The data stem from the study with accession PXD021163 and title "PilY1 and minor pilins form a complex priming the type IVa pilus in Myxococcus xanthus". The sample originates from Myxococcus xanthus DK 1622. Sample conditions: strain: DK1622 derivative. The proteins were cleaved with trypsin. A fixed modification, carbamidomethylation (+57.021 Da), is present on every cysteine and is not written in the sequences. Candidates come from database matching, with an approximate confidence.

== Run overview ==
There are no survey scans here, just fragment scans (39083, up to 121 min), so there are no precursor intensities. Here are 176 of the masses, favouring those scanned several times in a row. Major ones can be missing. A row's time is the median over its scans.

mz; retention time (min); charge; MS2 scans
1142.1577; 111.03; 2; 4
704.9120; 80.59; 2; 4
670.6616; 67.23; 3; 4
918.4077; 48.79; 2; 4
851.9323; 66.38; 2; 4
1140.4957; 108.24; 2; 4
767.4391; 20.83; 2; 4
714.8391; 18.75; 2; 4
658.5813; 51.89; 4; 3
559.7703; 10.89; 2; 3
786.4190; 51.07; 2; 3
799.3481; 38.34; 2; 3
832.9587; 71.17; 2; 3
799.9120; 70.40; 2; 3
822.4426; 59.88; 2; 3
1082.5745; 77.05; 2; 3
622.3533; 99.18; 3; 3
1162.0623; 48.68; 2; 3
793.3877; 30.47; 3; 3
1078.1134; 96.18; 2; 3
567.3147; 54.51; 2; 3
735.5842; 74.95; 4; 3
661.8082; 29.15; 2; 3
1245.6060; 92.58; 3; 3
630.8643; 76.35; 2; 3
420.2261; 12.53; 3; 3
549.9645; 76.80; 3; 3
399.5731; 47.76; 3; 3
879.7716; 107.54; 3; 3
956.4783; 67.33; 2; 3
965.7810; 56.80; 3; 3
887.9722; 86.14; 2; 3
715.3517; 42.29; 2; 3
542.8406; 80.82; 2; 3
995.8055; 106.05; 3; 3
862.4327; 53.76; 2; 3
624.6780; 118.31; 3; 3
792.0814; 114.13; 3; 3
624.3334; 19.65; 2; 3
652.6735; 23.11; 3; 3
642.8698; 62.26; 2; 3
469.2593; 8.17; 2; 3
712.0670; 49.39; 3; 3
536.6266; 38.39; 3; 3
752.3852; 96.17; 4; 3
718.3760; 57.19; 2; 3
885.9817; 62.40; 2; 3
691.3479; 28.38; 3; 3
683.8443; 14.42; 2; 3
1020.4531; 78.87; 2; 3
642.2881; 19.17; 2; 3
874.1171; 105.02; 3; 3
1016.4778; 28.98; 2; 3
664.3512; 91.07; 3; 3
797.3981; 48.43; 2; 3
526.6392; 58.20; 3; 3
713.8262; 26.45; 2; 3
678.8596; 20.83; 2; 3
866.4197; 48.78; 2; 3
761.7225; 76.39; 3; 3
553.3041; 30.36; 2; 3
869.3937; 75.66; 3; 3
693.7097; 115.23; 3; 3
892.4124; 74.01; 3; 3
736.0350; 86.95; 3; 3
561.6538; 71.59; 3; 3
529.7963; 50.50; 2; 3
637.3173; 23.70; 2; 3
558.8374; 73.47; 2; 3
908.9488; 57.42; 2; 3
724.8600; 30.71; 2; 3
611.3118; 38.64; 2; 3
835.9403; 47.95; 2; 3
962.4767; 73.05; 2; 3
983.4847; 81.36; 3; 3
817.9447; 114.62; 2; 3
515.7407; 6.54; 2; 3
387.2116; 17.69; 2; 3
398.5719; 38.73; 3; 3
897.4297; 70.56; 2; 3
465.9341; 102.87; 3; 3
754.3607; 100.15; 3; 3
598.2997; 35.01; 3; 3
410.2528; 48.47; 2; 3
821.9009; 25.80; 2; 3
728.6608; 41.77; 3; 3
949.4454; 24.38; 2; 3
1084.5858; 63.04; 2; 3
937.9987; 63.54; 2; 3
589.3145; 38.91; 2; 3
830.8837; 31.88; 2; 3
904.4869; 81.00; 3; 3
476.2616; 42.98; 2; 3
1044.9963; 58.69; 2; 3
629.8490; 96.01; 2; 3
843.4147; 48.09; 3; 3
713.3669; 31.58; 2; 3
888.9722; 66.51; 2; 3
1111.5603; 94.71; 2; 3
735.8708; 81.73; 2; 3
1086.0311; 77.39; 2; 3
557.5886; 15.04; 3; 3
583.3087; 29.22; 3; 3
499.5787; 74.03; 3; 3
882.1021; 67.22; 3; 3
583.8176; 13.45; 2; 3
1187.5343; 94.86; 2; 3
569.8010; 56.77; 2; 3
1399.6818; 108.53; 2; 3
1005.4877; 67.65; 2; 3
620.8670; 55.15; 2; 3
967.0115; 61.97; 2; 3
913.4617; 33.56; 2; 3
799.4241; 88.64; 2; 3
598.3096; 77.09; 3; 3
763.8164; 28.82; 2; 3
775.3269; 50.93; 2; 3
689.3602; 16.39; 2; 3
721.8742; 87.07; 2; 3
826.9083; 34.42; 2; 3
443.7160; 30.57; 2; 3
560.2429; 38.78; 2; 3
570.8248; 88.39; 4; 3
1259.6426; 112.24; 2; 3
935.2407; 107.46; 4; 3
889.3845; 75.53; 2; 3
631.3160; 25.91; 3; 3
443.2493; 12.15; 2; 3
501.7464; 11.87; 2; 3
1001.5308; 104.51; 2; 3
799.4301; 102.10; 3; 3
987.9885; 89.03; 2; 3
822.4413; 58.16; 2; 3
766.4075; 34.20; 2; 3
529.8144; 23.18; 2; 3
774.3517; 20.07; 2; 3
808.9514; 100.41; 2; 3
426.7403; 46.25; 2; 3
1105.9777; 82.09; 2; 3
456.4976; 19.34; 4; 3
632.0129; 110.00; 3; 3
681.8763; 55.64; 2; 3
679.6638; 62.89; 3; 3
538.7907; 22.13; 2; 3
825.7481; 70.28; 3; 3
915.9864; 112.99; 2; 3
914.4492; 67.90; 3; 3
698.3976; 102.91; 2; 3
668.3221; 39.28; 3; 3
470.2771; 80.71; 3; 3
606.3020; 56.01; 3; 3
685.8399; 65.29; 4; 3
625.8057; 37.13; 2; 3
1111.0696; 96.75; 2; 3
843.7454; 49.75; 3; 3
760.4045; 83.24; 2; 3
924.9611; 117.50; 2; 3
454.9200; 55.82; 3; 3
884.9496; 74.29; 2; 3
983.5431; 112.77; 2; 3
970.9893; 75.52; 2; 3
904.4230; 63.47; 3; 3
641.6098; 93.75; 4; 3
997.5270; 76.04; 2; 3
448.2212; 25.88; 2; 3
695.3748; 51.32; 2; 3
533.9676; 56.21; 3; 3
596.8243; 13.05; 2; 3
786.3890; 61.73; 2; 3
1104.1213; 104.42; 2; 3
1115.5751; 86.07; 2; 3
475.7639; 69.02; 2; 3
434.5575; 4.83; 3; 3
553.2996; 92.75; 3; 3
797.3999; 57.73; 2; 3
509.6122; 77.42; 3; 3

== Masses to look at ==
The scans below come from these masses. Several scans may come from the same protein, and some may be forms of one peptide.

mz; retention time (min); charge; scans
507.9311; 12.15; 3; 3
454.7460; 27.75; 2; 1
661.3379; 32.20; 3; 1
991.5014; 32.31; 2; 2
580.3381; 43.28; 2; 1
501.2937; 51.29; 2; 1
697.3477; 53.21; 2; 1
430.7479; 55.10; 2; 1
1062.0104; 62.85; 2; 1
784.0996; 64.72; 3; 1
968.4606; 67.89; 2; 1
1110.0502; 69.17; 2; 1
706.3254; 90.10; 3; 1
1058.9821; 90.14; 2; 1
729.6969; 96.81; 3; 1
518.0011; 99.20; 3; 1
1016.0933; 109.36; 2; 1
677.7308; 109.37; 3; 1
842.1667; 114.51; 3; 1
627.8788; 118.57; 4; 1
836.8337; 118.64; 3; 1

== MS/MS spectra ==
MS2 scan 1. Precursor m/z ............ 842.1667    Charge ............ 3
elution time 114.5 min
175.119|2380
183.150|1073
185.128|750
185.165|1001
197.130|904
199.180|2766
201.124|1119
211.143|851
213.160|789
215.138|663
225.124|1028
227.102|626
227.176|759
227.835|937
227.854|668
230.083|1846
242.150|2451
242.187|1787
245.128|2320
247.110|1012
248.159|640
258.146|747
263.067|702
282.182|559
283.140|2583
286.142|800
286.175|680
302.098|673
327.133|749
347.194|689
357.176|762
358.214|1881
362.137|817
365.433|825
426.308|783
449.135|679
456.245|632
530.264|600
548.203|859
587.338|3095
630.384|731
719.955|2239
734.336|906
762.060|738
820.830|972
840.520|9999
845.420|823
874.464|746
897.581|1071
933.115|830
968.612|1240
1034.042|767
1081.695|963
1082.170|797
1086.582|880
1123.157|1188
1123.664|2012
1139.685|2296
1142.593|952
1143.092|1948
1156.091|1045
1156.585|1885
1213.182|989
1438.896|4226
Fragment assignments:
347.194 → y3
630.384 → y6
840.520 → y8
968.612 → y9
1081.695 → y10
1438.896 → y13
719.955 → y13++
1082.170 → y20++
1139.685 → y21++
247.110 → b2
362.137 → b3
548.203 → b5
845.420 → b8
1086.582 → b10
258.146 → y2-H2O
820.830 → precursor-CH4SO+++
302.098 → int(DGE)
358.214 → int(LPF)
426.308 → int(IALK)
449.135 → int(M[+15.9949]DGE)
Top candidate: VM[+15.9949]DGEIALKLPFLLKPLGLIAEK, 90%

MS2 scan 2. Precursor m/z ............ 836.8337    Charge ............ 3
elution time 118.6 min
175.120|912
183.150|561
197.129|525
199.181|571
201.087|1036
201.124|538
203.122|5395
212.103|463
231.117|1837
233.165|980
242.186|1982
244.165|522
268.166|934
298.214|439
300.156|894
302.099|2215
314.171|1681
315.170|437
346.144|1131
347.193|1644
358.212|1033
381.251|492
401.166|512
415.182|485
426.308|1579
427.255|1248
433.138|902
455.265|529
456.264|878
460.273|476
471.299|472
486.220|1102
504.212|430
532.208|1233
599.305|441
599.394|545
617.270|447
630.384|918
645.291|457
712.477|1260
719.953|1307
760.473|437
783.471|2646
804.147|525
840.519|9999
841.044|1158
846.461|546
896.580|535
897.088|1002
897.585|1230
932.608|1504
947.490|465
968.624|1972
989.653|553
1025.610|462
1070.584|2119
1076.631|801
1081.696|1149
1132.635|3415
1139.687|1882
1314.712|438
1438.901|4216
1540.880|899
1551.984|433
Relative to scan 1, this peptide measures about 16.00 Da lighter. The peaks in common include that scan's y3, y6, y8, y9, y10, y13, y13++ and y21++. Moved by the same mass: scan 1's b2 to 231.117, b3 to 346.144, b5 to 532.208, b10 to 1070.584.
Fragment assignments:
347.193 → y3
460.273 → y4
630.384 → y6
840.519 → y8
968.624 → y9
1081.696 → y10
1438.901 → y13
719.953 → y13++
1551.984 → y14
897.088 → y16++
932.608 → y17++
1139.687 → y21++
231.117 → b2
346.144 → b3
532.208 → b5
645.291 → b6
1070.584 → b10
1314.712 → b12
1540.880 → b14
203.122 → a2
504.212 → a5
201.087 → int(AE)
242.186 → int(LK)
268.166 → int(PLG)
298.214 → int(IAL)
300.156 → int(GEI)
302.099 → int(DGE)
314.171 → int(EIA)
358.212 → int(LPF)
381.251 → int(PLGL)
415.182 → int(DGEI)
426.308 → int(IALK)
427.255 → int(EIAL)
433.138 → int(MDGE)
471.299 → int(LPFL)
599.394 → int(PFLLK)
897.585 → y16++ iso1
Top candidate: VMDGEIALKLPFLLKPLGLIAEK, 99%

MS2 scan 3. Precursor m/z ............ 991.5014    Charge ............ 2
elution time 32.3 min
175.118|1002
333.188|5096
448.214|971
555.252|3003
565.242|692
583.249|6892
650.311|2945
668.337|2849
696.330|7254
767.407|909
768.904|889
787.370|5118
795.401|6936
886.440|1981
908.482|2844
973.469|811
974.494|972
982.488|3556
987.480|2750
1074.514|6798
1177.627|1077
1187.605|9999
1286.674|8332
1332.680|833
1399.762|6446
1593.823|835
Fragment assignments:
175.118 → y1
333.188 → y3
448.214 → y4
650.311 → y6
787.370 → y7
886.440 → y8
987.480 → y9
1074.514 → y10
1187.605 → y11
1286.674 → y12
1399.762 → y13
768.904 → y14++
1593.823 → y15
583.249 → b6
696.330 → b7
795.401 → b8
908.482 → b9
1332.680 → b13
565.242 → b6-H2O
1177.627 → b12-H2O
555.252 → a6
668.337 → a7
767.407 → a8
982.488 → precursor-H2O++
Top candidate: ASETGHLVLSTVHTTDASR, 99%

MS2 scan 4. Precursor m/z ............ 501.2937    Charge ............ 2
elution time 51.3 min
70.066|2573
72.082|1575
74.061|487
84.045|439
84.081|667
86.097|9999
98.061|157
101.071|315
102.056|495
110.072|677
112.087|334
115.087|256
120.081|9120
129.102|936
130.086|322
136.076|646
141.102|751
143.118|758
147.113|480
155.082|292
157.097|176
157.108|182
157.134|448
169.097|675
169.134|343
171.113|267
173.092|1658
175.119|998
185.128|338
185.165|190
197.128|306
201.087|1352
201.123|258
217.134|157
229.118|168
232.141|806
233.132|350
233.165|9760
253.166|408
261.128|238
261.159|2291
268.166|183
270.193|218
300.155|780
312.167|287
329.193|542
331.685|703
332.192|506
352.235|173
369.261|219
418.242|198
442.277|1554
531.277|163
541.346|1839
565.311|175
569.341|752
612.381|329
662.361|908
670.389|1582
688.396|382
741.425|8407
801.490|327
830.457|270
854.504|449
Fragment assignments:
173.092 → y2
329.193 → y3
442.277 → y4
541.346 → y5
670.389 → y6
741.425 → y7
854.504 → y8
261.159 → b2
155.082 → y2-H2O
312.167 → y3-NH3
233.165 → a2
157.134 → int(IA-CO)
185.128 → int(IA)
201.087 → int(AE)
201.123 → int(EV-CO)
229.118 → int(EV)
270.193 → int(IR)
300.155 → int(AEV)
369.261 → int(VIR)
70.066 → imm(P)
72.082 → imm(V)
84.045 → imm(E-H2O)
86.097 → imm(L/I)
102.056 → imm(E)
112.087 → imm(R-NH3)
120.081 → imm(F)
Top candidate: FIAEVIRPG, 99%

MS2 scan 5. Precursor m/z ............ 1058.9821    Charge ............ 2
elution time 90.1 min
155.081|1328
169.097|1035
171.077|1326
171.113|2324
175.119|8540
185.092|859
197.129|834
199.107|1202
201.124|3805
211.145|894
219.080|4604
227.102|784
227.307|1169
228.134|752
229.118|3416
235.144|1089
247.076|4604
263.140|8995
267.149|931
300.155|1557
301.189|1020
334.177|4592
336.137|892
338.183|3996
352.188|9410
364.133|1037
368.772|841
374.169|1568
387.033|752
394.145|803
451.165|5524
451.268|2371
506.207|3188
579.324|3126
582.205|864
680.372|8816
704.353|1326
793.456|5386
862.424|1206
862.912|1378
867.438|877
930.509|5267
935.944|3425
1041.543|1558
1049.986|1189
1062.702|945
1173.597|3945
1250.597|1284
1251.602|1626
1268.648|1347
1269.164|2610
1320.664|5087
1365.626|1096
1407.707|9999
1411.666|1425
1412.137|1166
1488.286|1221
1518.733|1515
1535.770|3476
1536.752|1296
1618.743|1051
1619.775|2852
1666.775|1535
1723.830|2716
Fragment assignments:
175.119 → y1
338.183 → y2
451.268 → y3
579.324 → y4
680.372 → y5
793.456 → y6
930.509 → y7
1173.597 → y9
1320.664 → y10
1407.707 → y11
704.353 → y11++
1535.770 → y12
1666.775 → y13
1723.830 → y14
862.424 → y14++
935.944 → y15++
247.076 → b2
394.145 → b3
451.165 → b4
582.205 → b5
1041.543 → y8-NH3
1518.733 → y12-NH3
219.080 → a2
1049.986 → precursor-H2O++
336.137 → int(MFG)
Top candidate: DMFGMQSFDQHLTQLYR, 99%

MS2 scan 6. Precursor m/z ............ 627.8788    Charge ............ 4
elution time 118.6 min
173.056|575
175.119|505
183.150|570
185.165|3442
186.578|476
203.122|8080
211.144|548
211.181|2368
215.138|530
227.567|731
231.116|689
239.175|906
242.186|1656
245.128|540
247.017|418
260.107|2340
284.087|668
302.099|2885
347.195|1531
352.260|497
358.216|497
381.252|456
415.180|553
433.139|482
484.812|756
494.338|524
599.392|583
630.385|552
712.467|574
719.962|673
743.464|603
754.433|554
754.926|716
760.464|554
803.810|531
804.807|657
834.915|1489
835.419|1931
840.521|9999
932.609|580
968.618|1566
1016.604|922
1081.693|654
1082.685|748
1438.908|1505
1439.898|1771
The same neutral mass as scan 2, in a different charge state and at about the same time. The peaks in common include scan 2's y3, y6, y8, y9, y10, y13, y13++ and y17++.
Fragment assignments:
347.195 → y3
630.385 → y6
743.464 → y7
840.521 → y8
968.618 → y9
484.812 → y9++
1081.693 → y10
1438.908 → y13
719.962 → y13++
932.609 → y17++
803.810 → y22+++
231.116 → b2
1016.604 → b19-NH3++
203.122 → a2
173.056 → int(DG)
183.150 → int(LP-CO)
211.144 → int(LP)
242.186 → int(LK)
245.128 → int(PF)
284.087 → int(DGE-H2O)
302.099 → int(DGE)
358.216 → int(LPF)
381.252 → int(PLGL)
415.180 → int(DGEI)
433.139 → int(MDGE)
494.338 → int(PLGLI)
599.392 → int(PFLLK)
Top candidate: VMDGEIALKLPFLLKPLGLIAEK, 90%

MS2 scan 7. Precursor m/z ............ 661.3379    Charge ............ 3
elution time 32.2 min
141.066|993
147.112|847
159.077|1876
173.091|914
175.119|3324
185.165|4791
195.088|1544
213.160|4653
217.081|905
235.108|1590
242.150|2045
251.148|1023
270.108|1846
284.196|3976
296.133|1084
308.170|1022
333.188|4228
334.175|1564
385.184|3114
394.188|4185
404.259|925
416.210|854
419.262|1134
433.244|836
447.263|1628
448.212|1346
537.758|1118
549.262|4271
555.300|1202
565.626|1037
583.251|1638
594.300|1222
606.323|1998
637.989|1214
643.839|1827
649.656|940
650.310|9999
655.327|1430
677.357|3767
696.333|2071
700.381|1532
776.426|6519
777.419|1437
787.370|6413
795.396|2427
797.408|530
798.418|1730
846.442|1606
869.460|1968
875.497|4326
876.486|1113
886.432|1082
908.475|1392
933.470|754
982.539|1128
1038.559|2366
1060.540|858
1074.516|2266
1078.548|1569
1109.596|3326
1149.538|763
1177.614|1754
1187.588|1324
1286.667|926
The same neutral mass as scan 3, at another charge and at about the same time. Shared peaks include scan 3's y3, y4, y6, y7, y8, y10, y11 and y12.
Fragment assignments:
175.119 → y1
333.188 → y3
448.212 → y4
549.262 → y5
650.310 → y6
787.370 → y7
394.188 → y7++
886.432 → y8
1074.516 → y10
537.758 → y10++
1187.588 → y11
594.300 → y11++
1286.667 → y12
643.839 → y12++
700.381 → y13++
797.408 → y15++
159.077 → b2
583.251 → b6
696.333 → b7
795.396 → b8
908.475 → b9
385.184 → y7-H2O++
141.066 → b2-H2O
270.108 → b3-H2O
1078.548 → b11-H2O
1177.614 → b12-H2O
655.327 → precursor-H2O+++
185.165 → int(LV-CO)
195.088 → int(GH)
213.160 → int(LV)
217.081 → int(SE)
251.148 → int(HL)
296.133 → int(TGH)
308.170 → int(GHL)
Top candidate: ASETGHLVLSTVHTTDASR, 99%

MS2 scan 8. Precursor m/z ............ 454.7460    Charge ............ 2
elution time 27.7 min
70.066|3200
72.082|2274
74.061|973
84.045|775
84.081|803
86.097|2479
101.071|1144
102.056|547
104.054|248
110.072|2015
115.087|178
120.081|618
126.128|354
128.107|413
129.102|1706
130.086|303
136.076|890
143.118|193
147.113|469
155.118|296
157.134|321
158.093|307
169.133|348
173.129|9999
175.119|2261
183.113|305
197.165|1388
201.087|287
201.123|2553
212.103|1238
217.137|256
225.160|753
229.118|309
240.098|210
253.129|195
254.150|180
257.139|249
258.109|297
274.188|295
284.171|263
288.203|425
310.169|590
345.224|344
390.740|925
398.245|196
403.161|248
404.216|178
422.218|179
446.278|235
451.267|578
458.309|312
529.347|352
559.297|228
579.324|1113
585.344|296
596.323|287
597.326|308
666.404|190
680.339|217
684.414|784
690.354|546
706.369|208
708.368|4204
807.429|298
Fragment assignments:
175.119 → y1
288.203 → y2
451.267 → y3
579.324 → y4
708.368 → y5
807.429 → y6
201.123 → b2
158.093 → y1-NH3
690.354 → y5-H2O
183.113 → b2-H2O
74.061 → a1
173.129 → a2
229.118 → int(VE)
240.098 → int(EQ-H2O)
258.109 → int(EQ)
72.082 → imm(V)
84.045 → imm(E-H2O)
86.097 → imm(L/I)
101.071 → imm(Q)
102.056 → imm(E)
136.076 → imm(Y)
Top candidate: TVEQYIR, 99%

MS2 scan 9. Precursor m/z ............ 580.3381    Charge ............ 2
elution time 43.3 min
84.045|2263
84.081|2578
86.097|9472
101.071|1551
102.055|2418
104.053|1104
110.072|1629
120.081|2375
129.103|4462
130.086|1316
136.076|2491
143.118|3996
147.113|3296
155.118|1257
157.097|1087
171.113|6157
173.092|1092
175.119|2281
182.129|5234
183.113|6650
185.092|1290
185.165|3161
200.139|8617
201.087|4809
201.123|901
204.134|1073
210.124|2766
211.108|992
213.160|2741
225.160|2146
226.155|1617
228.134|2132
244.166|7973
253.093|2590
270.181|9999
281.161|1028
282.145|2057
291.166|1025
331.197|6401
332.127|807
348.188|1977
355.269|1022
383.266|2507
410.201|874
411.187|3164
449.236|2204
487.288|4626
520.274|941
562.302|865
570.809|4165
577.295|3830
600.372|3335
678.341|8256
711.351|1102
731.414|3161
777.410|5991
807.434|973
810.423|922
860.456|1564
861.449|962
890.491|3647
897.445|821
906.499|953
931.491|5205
Fragment assignments:
147.113 → y1
204.134 → y2
291.166 → y3
348.188 → y4
449.236 → y5
520.274 → y6
577.295 → y7
678.341 → y8
777.410 → y9
890.491 → y10
171.113 → b2
270.181 → b3
383.266 → b4
129.103 → y1-H2O
130.086 → y1-NH3
143.118 → a2
355.269 → a4
84.081 → imm(K-NH3)
86.097 → imm(L/I)
Top candidate: GLVLVTGATGSGK, 99%

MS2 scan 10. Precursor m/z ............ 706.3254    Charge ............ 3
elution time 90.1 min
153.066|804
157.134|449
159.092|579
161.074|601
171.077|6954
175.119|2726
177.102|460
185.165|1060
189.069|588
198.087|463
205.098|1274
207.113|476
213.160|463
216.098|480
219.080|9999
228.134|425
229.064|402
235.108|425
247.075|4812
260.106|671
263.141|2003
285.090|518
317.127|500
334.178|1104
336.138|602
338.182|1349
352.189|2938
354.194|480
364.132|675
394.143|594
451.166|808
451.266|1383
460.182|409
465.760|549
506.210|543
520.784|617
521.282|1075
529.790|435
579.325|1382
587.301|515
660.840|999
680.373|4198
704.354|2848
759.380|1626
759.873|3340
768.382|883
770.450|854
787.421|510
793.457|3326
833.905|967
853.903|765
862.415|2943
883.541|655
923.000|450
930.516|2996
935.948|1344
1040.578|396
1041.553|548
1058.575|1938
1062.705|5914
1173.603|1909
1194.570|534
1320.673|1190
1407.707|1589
The same neutral mass as scan 5, in a different charge state and at about the same time. Recurring here: scan 5's y6, y7, y9, y10, y11, y11++, y14++ and y15++.
Fragment assignments:
175.119 → y1
338.182 → y2
451.266 → y3
579.325 → y4
680.373 → y5
793.457 → y6
930.516 → y7
465.760 → y7++
1058.575 → y8
529.790 → y8++
1173.603 → y9
587.301 → y9++
1320.673 → y10
660.840 → y10++
1407.707 → y11
704.354 → y11++
768.382 → y12++
833.905 → y13++
862.415 → y14++
935.948 → y15++
247.075 → b2
394.143 → b3
451.166 → b4
1041.553 → y8-NH3
520.784 → y8-H2O++
521.282 → y8-NH3++
759.380 → y12-H2O++
759.873 → y12-NH3++
853.903 → y14-NH3++
229.064 → b2-H2O
219.080 → a2
161.074 → int(GM-CO)
177.102 → int(FG-CO)
189.069 → int(GM)
198.087 → int(QS-H2O)
205.098 → int(FG)
207.113 → int(SF-CO)
216.098 → int(QS)
235.108 → int(SF)
260.106 → int(MQ)
317.127 → int(GMQ)
336.138 → int(MFG)
Top candidate: DMFGMQSFDQHLTQLYR, 99%

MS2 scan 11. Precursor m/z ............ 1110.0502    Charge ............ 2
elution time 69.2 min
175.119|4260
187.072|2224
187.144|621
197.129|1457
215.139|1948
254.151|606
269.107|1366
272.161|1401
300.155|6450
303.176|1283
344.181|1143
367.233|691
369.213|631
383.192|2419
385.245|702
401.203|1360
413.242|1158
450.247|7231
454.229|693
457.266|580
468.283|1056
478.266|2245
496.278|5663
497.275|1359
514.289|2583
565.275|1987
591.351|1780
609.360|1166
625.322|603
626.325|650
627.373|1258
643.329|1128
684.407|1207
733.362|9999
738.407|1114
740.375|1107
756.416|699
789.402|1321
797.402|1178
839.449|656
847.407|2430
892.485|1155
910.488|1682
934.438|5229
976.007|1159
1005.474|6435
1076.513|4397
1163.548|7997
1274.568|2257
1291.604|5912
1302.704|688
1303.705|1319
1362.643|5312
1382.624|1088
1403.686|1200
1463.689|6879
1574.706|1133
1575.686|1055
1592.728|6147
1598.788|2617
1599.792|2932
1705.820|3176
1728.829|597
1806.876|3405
Fragment assignments:
175.119 → y1
303.176 → y2
450.247 → y3
565.275 → y4
733.362 → y6
847.407 → y7
934.438 → y8
1005.474 → y9
1076.513 → y10
1163.548 → y11
1291.604 → y12
1362.643 → y13
1463.689 → y14
1592.728 → y15
1705.820 → y16
1806.876 → y17
187.072 → b2
300.155 → b3
413.242 → b4
514.289 → b5
627.373 → b6
756.416 → b7
1274.568 → y12-NH3
1574.706 → y15-H2O
496.278 → b5-H2O
609.360 → b6-H2O
738.407 → b7-H2O
839.449 → b8-H2O
910.488 → b9-H2O
272.161 → a3
385.245 → a4
187.144 → int(IT-CO)
197.129 → int(IT-H2O)
215.139 → int(IT)
344.181 → int(TLE)
457.266 → int(ITLE)
Top candidate: EGLITLETAQSAASNPADFQR, 50%; EGIITLETAQSAASNPADFQR, 50%

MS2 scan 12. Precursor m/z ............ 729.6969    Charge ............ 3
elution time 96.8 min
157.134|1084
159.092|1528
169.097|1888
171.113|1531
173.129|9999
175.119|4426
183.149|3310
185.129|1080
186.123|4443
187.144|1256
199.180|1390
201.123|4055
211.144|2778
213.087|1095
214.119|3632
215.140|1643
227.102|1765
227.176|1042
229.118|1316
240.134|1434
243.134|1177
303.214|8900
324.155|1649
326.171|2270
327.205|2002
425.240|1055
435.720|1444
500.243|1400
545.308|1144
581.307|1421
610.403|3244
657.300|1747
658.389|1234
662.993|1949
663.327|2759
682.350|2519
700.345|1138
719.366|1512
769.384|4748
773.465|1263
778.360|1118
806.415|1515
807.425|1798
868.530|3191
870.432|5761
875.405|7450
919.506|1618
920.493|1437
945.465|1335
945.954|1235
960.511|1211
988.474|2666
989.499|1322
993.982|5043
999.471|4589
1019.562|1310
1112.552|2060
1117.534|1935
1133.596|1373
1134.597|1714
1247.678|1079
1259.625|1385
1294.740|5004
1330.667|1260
Fragment assignments:
175.119 → y1
303.214 → y2
581.307 → y4
682.350 → y5
769.384 → y6
870.432 → y7
435.720 → y7++
999.471 → y8
500.243 → y8++
1112.552 → y9
1259.625 → y10
1330.667 → y11
945.465 → y15++
993.982 → y16++
662.993 → y16+++
201.123 → b2
173.129 → a2
215.140 → int(IE-CO)
227.102 → int(PE)
243.134 → int(IE)
324.155 → int(PPE)
657.300 → int(PPEWF)
778.360 → int(PEWFAF)
159.092 → imm(W)
663.327 → y16+++ iso1
Top candidate: TVPPEWFAFIETSTYDKR, 99%
Likely also present: NVILVVEKPSELPLIAEVAR (3+), giving b2 214.119, b3 327.205, y5 545.308, y6 658.389, y8 868.530, y12 1294.740

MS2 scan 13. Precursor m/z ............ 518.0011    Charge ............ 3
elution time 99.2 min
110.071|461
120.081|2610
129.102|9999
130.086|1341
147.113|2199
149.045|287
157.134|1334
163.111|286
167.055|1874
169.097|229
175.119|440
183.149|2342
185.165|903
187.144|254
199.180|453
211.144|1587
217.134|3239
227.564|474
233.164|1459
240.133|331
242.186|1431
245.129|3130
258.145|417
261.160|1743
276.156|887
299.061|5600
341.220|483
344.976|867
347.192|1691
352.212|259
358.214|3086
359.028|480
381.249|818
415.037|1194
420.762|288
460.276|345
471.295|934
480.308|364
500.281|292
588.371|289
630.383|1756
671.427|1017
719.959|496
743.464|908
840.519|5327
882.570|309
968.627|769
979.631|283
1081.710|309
Compared with scan 2, the neutral mass is about 956.50 Da lighter. Shared peaks include scan 2's y3, y4, y6, y8, y9, y10 and y13++. Shifted by that mass: scan 2's b12 to 358.214 (b3 here).
Fragment assignments:
147.113 → y1
276.156 → y2
347.192 → y3
460.276 → y4
630.383 → y6
743.464 → y7
840.519 → y8
420.762 → y8++
968.627 → y9
1081.710 → y10
671.427 → y12++
719.959 → y13++
480.308 → y13+++
211.144 → b2
358.214 → b3
471.295 → b4
979.631 → b9
129.102 → y1-H2O
130.086 → y1-NH3
258.145 → y2-H2O
183.149 → a2
217.134 → int(PF-CO)
233.164 → int(FL-CO)
242.186 → int(LK)
245.129 → int(PF)
261.160 → int(FL)
381.249 → int(PLGL)
120.081 → imm(F)
Top candidate: LPFLLKPLGLIAEK, 99%

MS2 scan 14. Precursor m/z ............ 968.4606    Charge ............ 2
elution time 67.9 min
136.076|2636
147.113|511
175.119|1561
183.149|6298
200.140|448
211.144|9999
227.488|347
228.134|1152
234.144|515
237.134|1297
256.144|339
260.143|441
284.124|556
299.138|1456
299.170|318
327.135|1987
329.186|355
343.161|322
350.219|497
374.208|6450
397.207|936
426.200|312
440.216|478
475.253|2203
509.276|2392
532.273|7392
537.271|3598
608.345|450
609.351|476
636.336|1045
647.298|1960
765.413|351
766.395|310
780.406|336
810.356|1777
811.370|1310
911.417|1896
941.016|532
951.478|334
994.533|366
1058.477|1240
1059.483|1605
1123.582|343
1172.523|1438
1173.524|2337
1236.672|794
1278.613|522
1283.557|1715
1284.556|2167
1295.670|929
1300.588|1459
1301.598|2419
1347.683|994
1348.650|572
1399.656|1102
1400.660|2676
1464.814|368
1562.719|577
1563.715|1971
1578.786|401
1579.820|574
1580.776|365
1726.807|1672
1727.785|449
Fragment assignments:
147.113 → y1
234.144 → y2
475.253 → y5
532.273 → y6
647.298 → y7
810.356 → y8
911.417 → y9
1058.477 → y10
1172.523 → y11
1300.588 → y12
1399.656 → y13
1562.719 → y14
211.144 → b2
374.208 → b3
537.271 → b4
636.336 → b5
1283.557 → y12-NH3
183.149 → a2
509.276 → a4
608.345 → a5
200.140 → int(VQ-CO)
228.134 → int(VQ)
299.138 → int(YY-CO)
327.135 → int(YY)
426.200 → int(YYV)
440.216 → int(LYY)
136.076 → imm(Y)
1059.483 → y10 iso1
1284.556 → y12-NH3 iso1
Top candidate: PLYYVQNFTYDGPGSSK, 99%

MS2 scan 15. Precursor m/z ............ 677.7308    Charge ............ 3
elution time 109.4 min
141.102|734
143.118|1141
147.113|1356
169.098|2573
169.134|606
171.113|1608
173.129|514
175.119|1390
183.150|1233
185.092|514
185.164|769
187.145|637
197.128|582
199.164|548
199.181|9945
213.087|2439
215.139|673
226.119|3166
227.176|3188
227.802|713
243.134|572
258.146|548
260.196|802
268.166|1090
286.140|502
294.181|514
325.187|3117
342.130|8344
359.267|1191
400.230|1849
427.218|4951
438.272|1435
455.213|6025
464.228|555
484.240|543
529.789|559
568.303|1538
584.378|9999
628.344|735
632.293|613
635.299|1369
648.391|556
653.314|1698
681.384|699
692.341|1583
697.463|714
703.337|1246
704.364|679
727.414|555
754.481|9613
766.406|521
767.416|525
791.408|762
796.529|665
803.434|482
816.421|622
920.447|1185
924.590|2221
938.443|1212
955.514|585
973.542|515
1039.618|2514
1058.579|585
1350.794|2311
Fragment assignments:
147.113 → y1
260.196 → y2
359.267 → y3
584.378 → y5
697.463 → y6
754.481 → y7
924.590 → y9
1039.618 → y10
1350.794 → y13
227.176 → b2
568.303 → b5
681.384 → b6
199.181 → a2
143.118 → int(GL-CO)
171.113 → int(GL)
185.092 → int(PD-CO)
187.145 → int(TI-CO)
197.128 → int(TI-H2O)
213.087 → int(PD)
215.139 → int(TI)
226.119 → int(PQ)
243.134 → int(EI)
268.166 → int(GLP)
286.140 → int(IDG)
325.187 → int(PQV)
342.130 → int(PDE)
427.218 → int(PTID)
438.272 → int(LPQV)
455.213 → int(IPDE)
484.240 → int(PTIDG)
653.314 → int(PDEIPT)
Top candidate: IIPDEIPTIDGLGLPQVLK, 99%

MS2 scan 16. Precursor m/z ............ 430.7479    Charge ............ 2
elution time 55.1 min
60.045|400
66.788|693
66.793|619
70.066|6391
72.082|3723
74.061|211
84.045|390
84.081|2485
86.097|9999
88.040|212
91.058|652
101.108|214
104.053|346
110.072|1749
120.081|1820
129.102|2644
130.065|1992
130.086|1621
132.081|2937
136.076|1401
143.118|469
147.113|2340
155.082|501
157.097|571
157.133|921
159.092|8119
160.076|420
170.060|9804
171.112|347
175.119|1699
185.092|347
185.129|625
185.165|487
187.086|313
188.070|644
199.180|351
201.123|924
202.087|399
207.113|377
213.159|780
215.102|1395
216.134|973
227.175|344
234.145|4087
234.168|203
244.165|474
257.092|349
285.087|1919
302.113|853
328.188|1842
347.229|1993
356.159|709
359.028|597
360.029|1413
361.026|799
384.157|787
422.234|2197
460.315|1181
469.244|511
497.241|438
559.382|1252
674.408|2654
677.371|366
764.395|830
Fragment assignments:
147.113 → y1
234.145 → y2
347.229 → y3
460.315 → y4
559.382 → y5
674.408 → y6
302.113 → b2
129.102 → y1-H2O
130.086 → y1-NH3
216.134 → y2-H2O
422.234 → precursor-NH3++
185.165 → int(VL-CO)
199.180 → int(LL-CO)
201.123 → int(LS)
213.159 → int(VL)
215.102 → int(DV)
227.175 → int(LL)
328.188 → int(DVL)
60.045 → imm(S)
72.082 → imm(V)
84.081 → imm(K-NH3)
86.097 → imm(L/I)
88.040 → imm(D)
101.108 → imm(K)
159.092 → imm(W)
Top candidate: WDVLLSK, 99%

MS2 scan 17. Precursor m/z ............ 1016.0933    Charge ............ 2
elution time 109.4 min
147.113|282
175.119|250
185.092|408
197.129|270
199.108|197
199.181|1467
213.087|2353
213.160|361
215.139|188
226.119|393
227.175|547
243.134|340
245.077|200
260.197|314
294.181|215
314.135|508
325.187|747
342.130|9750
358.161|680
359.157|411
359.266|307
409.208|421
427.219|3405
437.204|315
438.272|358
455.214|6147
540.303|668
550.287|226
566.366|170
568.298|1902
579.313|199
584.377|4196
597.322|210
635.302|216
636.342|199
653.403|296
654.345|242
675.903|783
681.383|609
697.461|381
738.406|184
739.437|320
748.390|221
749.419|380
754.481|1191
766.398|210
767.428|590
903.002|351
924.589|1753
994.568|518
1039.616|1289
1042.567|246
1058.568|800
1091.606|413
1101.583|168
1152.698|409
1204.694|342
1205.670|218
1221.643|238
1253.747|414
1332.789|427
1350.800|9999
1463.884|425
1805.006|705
Same neutral mass as scan 15, in a different charge state and at about the same time. Recurring here: scan 15's y2, y3, y5, y6, y7, y9, y10 and y13.
Fragment assignments:
147.113 → y1
260.197 → y2
359.266 → y3
584.377 → y5
697.461 → y6
754.481 → y7
924.589 → y9
1039.616 → y10
1152.698 → y11
1253.747 → y12
1350.800 → y13
675.903 → y13++
1463.884 → y14
1805.006 → y17
903.002 → y17++
227.175 → b2
568.298 → b5
681.383 → b6
1332.789 → y13-H2O
550.287 → b5-H2O
199.181 → a2
540.303 → a5
185.092 → int(PD-CO)
197.129 → int(TI-H2O)
199.108 → int(PT)
213.087 → int(PD)
213.160 → int(VL)
215.139 → int(TI)
226.119 → int(PQ)
243.134 → int(EI)
245.077 → int(DE)
325.187 → int(PQV)
342.130 → int(PDE)
358.161 → int(DEI)
427.219 → int(PTID)
438.272 → int(LPQV)
455.214 → int(IPDE)
597.322 → int(PTIDGL)
Top candidate: IIPDEIPTIDGLGLPQVLK, 99%

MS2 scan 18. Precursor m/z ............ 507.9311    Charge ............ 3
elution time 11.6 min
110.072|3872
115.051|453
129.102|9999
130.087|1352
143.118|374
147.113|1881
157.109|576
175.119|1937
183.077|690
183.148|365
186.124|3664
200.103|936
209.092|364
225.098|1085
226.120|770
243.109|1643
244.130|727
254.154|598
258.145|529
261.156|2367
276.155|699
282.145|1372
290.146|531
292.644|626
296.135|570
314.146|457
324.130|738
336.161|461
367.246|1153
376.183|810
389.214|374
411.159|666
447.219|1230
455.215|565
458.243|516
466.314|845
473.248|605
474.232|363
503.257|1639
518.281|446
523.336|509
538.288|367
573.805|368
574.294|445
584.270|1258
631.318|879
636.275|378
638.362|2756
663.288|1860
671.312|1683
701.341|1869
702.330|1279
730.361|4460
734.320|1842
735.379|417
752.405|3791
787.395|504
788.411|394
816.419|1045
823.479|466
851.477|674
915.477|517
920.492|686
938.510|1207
Fragment assignments: none made
Top candidate: unidentified

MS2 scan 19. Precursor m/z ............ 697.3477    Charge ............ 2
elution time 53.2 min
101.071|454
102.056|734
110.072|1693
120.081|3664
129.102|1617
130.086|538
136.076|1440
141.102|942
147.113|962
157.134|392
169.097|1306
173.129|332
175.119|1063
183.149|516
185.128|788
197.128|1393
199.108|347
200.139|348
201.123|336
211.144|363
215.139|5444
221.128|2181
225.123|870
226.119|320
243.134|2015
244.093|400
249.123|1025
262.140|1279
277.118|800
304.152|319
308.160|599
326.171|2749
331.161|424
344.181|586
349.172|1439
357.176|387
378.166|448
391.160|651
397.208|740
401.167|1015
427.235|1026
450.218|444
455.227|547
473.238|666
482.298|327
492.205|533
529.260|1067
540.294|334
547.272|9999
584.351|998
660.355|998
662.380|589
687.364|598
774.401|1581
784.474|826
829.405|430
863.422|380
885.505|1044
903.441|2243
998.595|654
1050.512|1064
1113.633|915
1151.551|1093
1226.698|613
Fragment assignments:
147.113 → y1
262.140 → y2
349.172 → y3
450.218 → y4
547.272 → y5
660.355 → y6
774.401 → y7
903.441 → y8
1050.512 → y9
1151.551 → y10
243.134 → b2
344.181 → b3
129.102 → y1-H2O
130.086 → y1-NH3
331.161 → y3-H2O
529.260 → y5-H2O
225.123 → b2-H2O
326.171 → b3-H2O
473.238 → b4-H2O
829.405 → b7-H2O
102.056 → a1
215.139 → a2
183.149 → int(IP-CO)
199.108 → int(PT)
211.144 → int(IP)
221.128 → int(TF-CO)
244.093 → int(EN)
249.123 → int(TF)
277.118 → int(FE)
357.176 → int(ENI)
378.166 → int(TFE)
391.160 → int(FEN)
401.167 → int(PTSN[+0.9840])
492.205 → int(TFEN)
120.081 → imm(F)
Top candidate: ELTFENIPTSN[+0.9840]K, 99%

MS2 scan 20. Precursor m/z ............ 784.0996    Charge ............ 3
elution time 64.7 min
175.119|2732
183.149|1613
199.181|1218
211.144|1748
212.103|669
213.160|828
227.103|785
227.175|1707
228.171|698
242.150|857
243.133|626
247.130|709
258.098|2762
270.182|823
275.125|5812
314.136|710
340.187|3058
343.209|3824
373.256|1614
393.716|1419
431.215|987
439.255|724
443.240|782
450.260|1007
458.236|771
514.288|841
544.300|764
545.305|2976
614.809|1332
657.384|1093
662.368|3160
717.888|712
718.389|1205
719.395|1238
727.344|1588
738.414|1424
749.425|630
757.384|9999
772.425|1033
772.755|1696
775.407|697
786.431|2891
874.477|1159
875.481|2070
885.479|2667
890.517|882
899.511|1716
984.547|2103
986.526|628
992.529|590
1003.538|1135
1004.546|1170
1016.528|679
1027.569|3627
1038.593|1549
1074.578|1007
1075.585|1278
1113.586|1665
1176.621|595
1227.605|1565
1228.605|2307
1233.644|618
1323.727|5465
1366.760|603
Fragment assignments:
175.119 → y1
373.256 → y3
545.305 → y5
757.384 → y7
885.479 → y8
443.240 → y8++
984.547 → y9
1113.586 → y10
1323.727 → y12
662.368 → y12++
1038.593 → y19++
738.414 → y20+++
275.125 → b2
431.215 → b4
544.300 → b5
657.384 → b6
786.431 → b7
393.716 → b7++
899.511 → b8
450.260 → b8++
1027.569 → b9
514.288 → b9++
1366.760 → b12
717.888 → y13-NH3++
314.136 → b3-H2O
247.130 → a2
183.149 → int(PL-CO)
199.181 → int(LL-CO)
211.144 → int(PL)
213.160 → int(VL)
227.175 → int(LL)
228.171 → int(VK)
242.150 → int(LQ)
243.133 → int(LE)
270.182 → int(GVL)
340.187 → int(PLE)
439.255 → int(PLEV)
718.389 → y13-NH3++ iso1
Top candidate: HHGVLLELQPLEVKPDGDVVR, 99%

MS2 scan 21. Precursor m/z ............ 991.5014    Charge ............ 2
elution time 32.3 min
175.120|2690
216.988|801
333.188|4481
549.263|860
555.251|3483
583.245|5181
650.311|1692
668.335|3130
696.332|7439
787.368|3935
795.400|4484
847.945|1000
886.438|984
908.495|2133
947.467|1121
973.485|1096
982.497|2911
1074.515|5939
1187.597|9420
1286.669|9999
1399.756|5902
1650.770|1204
The same precursor as scan 3 and at about the same time. Shared peaks include scan 3's y3, y6, y7, y8, y10, y11, y12 and y13.
Fragment assignments:
175.120 → y1
333.188 → y3
549.263 → y5
650.311 → y6
787.368 → y7
886.438 → y8
1074.515 → y10
1187.597 → y11
1286.669 → y12
1399.756 → y13
847.945 → y16++
583.245 → b6
696.332 → b7
795.400 → b8
947.467 → y18-NH3++
555.251 → a6
668.335 → a7
982.497 → precursor-H2O++
Top candidate: ASETGHLVLSTVHTTDASR, 99%

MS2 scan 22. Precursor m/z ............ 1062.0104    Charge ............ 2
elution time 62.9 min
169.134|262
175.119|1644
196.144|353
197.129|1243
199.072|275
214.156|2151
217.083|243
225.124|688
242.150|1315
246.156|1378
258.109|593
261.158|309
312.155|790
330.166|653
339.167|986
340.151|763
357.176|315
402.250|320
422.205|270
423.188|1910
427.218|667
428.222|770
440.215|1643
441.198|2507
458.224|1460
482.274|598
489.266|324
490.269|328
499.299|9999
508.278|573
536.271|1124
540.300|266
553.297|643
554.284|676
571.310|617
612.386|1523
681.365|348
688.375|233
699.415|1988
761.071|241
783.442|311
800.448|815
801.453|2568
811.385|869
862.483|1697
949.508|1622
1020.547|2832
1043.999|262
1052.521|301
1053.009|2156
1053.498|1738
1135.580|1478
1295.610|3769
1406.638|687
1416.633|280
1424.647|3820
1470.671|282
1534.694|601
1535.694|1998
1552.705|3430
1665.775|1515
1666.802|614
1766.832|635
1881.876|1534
Fragment assignments:
175.119 → y1
246.156 → y2
402.250 → y4
499.299 → y5
612.386 → y6
699.415 → y7
862.483 → y8
949.508 → y9
1020.547 → y10
1135.580 → y11
1295.610 → y12
1424.647 → y13
1552.705 → y14
1665.775 → y15
1766.832 → y16
1881.876 → y17
242.150 → b2
357.176 → b3
458.224 → b4
571.310 → b5
482.274 → y5-NH3
1406.638 → y13-H2O
1534.694 → y14-H2O
1535.694 → y14-NH3
225.124 → b2-NH3
339.167 → b3-H2O
340.151 → b3-NH3
440.215 → b4-H2O
441.198 → b4-NH3
553.297 → b5-H2O
554.284 → b5-NH3
681.365 → b6-H2O
811.385 → b7-NH3
214.156 → a2
1053.009 → precursor-H2O++
1053.498 → precursor-NH3++
199.072 → int(DT-H2O)
217.083 → int(DT)
258.109 → int(QE)
312.155 → int(IDT-H2O)
330.166 → int(IDT)
Top candidate: QIDTLQECDASYSLPGVAR, 99%

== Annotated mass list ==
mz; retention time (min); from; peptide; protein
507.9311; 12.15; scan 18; unlabelled; -
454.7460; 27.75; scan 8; TVEQYIR; Type IV pilus twitching motility protein PilT (A0A7Y4IK56)
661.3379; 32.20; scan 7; ASETGHLVLSTVHTTDASR; Type IV pilus twitching motility protein PilT (A0A7Y4IK56)
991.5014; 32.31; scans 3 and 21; ASETGHLVLSTVHTTDASR; Type IV pilus twitching motility protein PilT (A0A7Y4IK56)
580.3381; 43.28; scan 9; GLVLVTGATGSGK; Type IV pilus twitching motility protein PilT (A0A7Y4IK56)
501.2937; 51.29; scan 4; FIAEVIRPG; Uncharacterized protein (Q1D9C8)
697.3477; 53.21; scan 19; ELTFENIPTSN[+0.9840]K; Uncharacterized protein (Q1D9C8)
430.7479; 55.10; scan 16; WDVLLSK; Uncharacterized protein (Q1CZ14)
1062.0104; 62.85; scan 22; QIDTLQECDASYSLPGVAR; Type IV pilus twitching motility protein PilT (A0A7Y4IK56)
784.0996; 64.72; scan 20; HHGVLLELQPLEVKPDGDVVR; Uncharacterized protein (Q1D9C8)
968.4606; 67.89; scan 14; PLYYVQNFTYDGPGSSK; Uncharacterized protein (Q1CZ14)
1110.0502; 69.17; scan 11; EGLITLETAQSAASNPADFQR (I or L uncertain); Type IV pilus twitching motility protein PilT (A0A7Y4IK56)
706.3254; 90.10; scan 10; DMFGMQSFDQHLTQLYR; Type IV pilus twitching motility protein PilT (A0A7Y4IK56)
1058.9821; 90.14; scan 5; DMFGMQSFDQHLTQLYR; Type IV pilus twitching motility protein PilT (A0A7Y4IK56)
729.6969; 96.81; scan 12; TVPPEWFAFIETSTYDKR; Uncharacterized protein (Q1D9C8)
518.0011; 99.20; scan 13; LPFLLKPLGLIAEK; Uncharacterized protein (Q1D9C8)
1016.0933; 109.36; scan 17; IIPDEIPTIDGLGLPQVLK; Type IV pilus twitching motility protein PilT (A0A7Y4IK56)
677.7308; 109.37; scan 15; IIPDEIPTIDGLGLPQVLK; Type IV pilus twitching motility protein PilT (A0A7Y4IK56)
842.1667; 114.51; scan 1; VM[+15.9949]DGEIALKLPFLLKPLGLIAEK; Uncharacterized protein (Q1D9C8)
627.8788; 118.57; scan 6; VMDGEIALKLPFLLKPLGLIAEK; Uncharacterized protein (Q1D9C8)
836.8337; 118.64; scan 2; VMDGEIALKLPFLLKPLGLIAEK; Uncharacterized protein (Q1D9C8)

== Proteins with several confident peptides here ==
- Scans 1, 2, 4, 6, 12, 13, 19 and 20: 6 peptides of Uncharacterized protein (MXAN_2526, Q1D9C8). These scans cover residues 32-52, 70-87, 90-101, 125-147 and 167-175 of its 175 residues.
- Scans 3, 5, 7, 8, 9, 10, 11, 15, 17, 21 and 22: 7 peptides of Type IV pilus twitching motility protein PilT (HNV28_21175, A0A7Y4IK56). These scans cover residues 72-90, 108-126, 134-146, 227-245, 299-305 and 321-358 of its 363 residues.
- Scans 14 and 16: 2 peptides of Uncharacterized protein (MXAN_6228, Q1CZ14). These scans cover residues 2-18 and 71-77 of its 81 residues.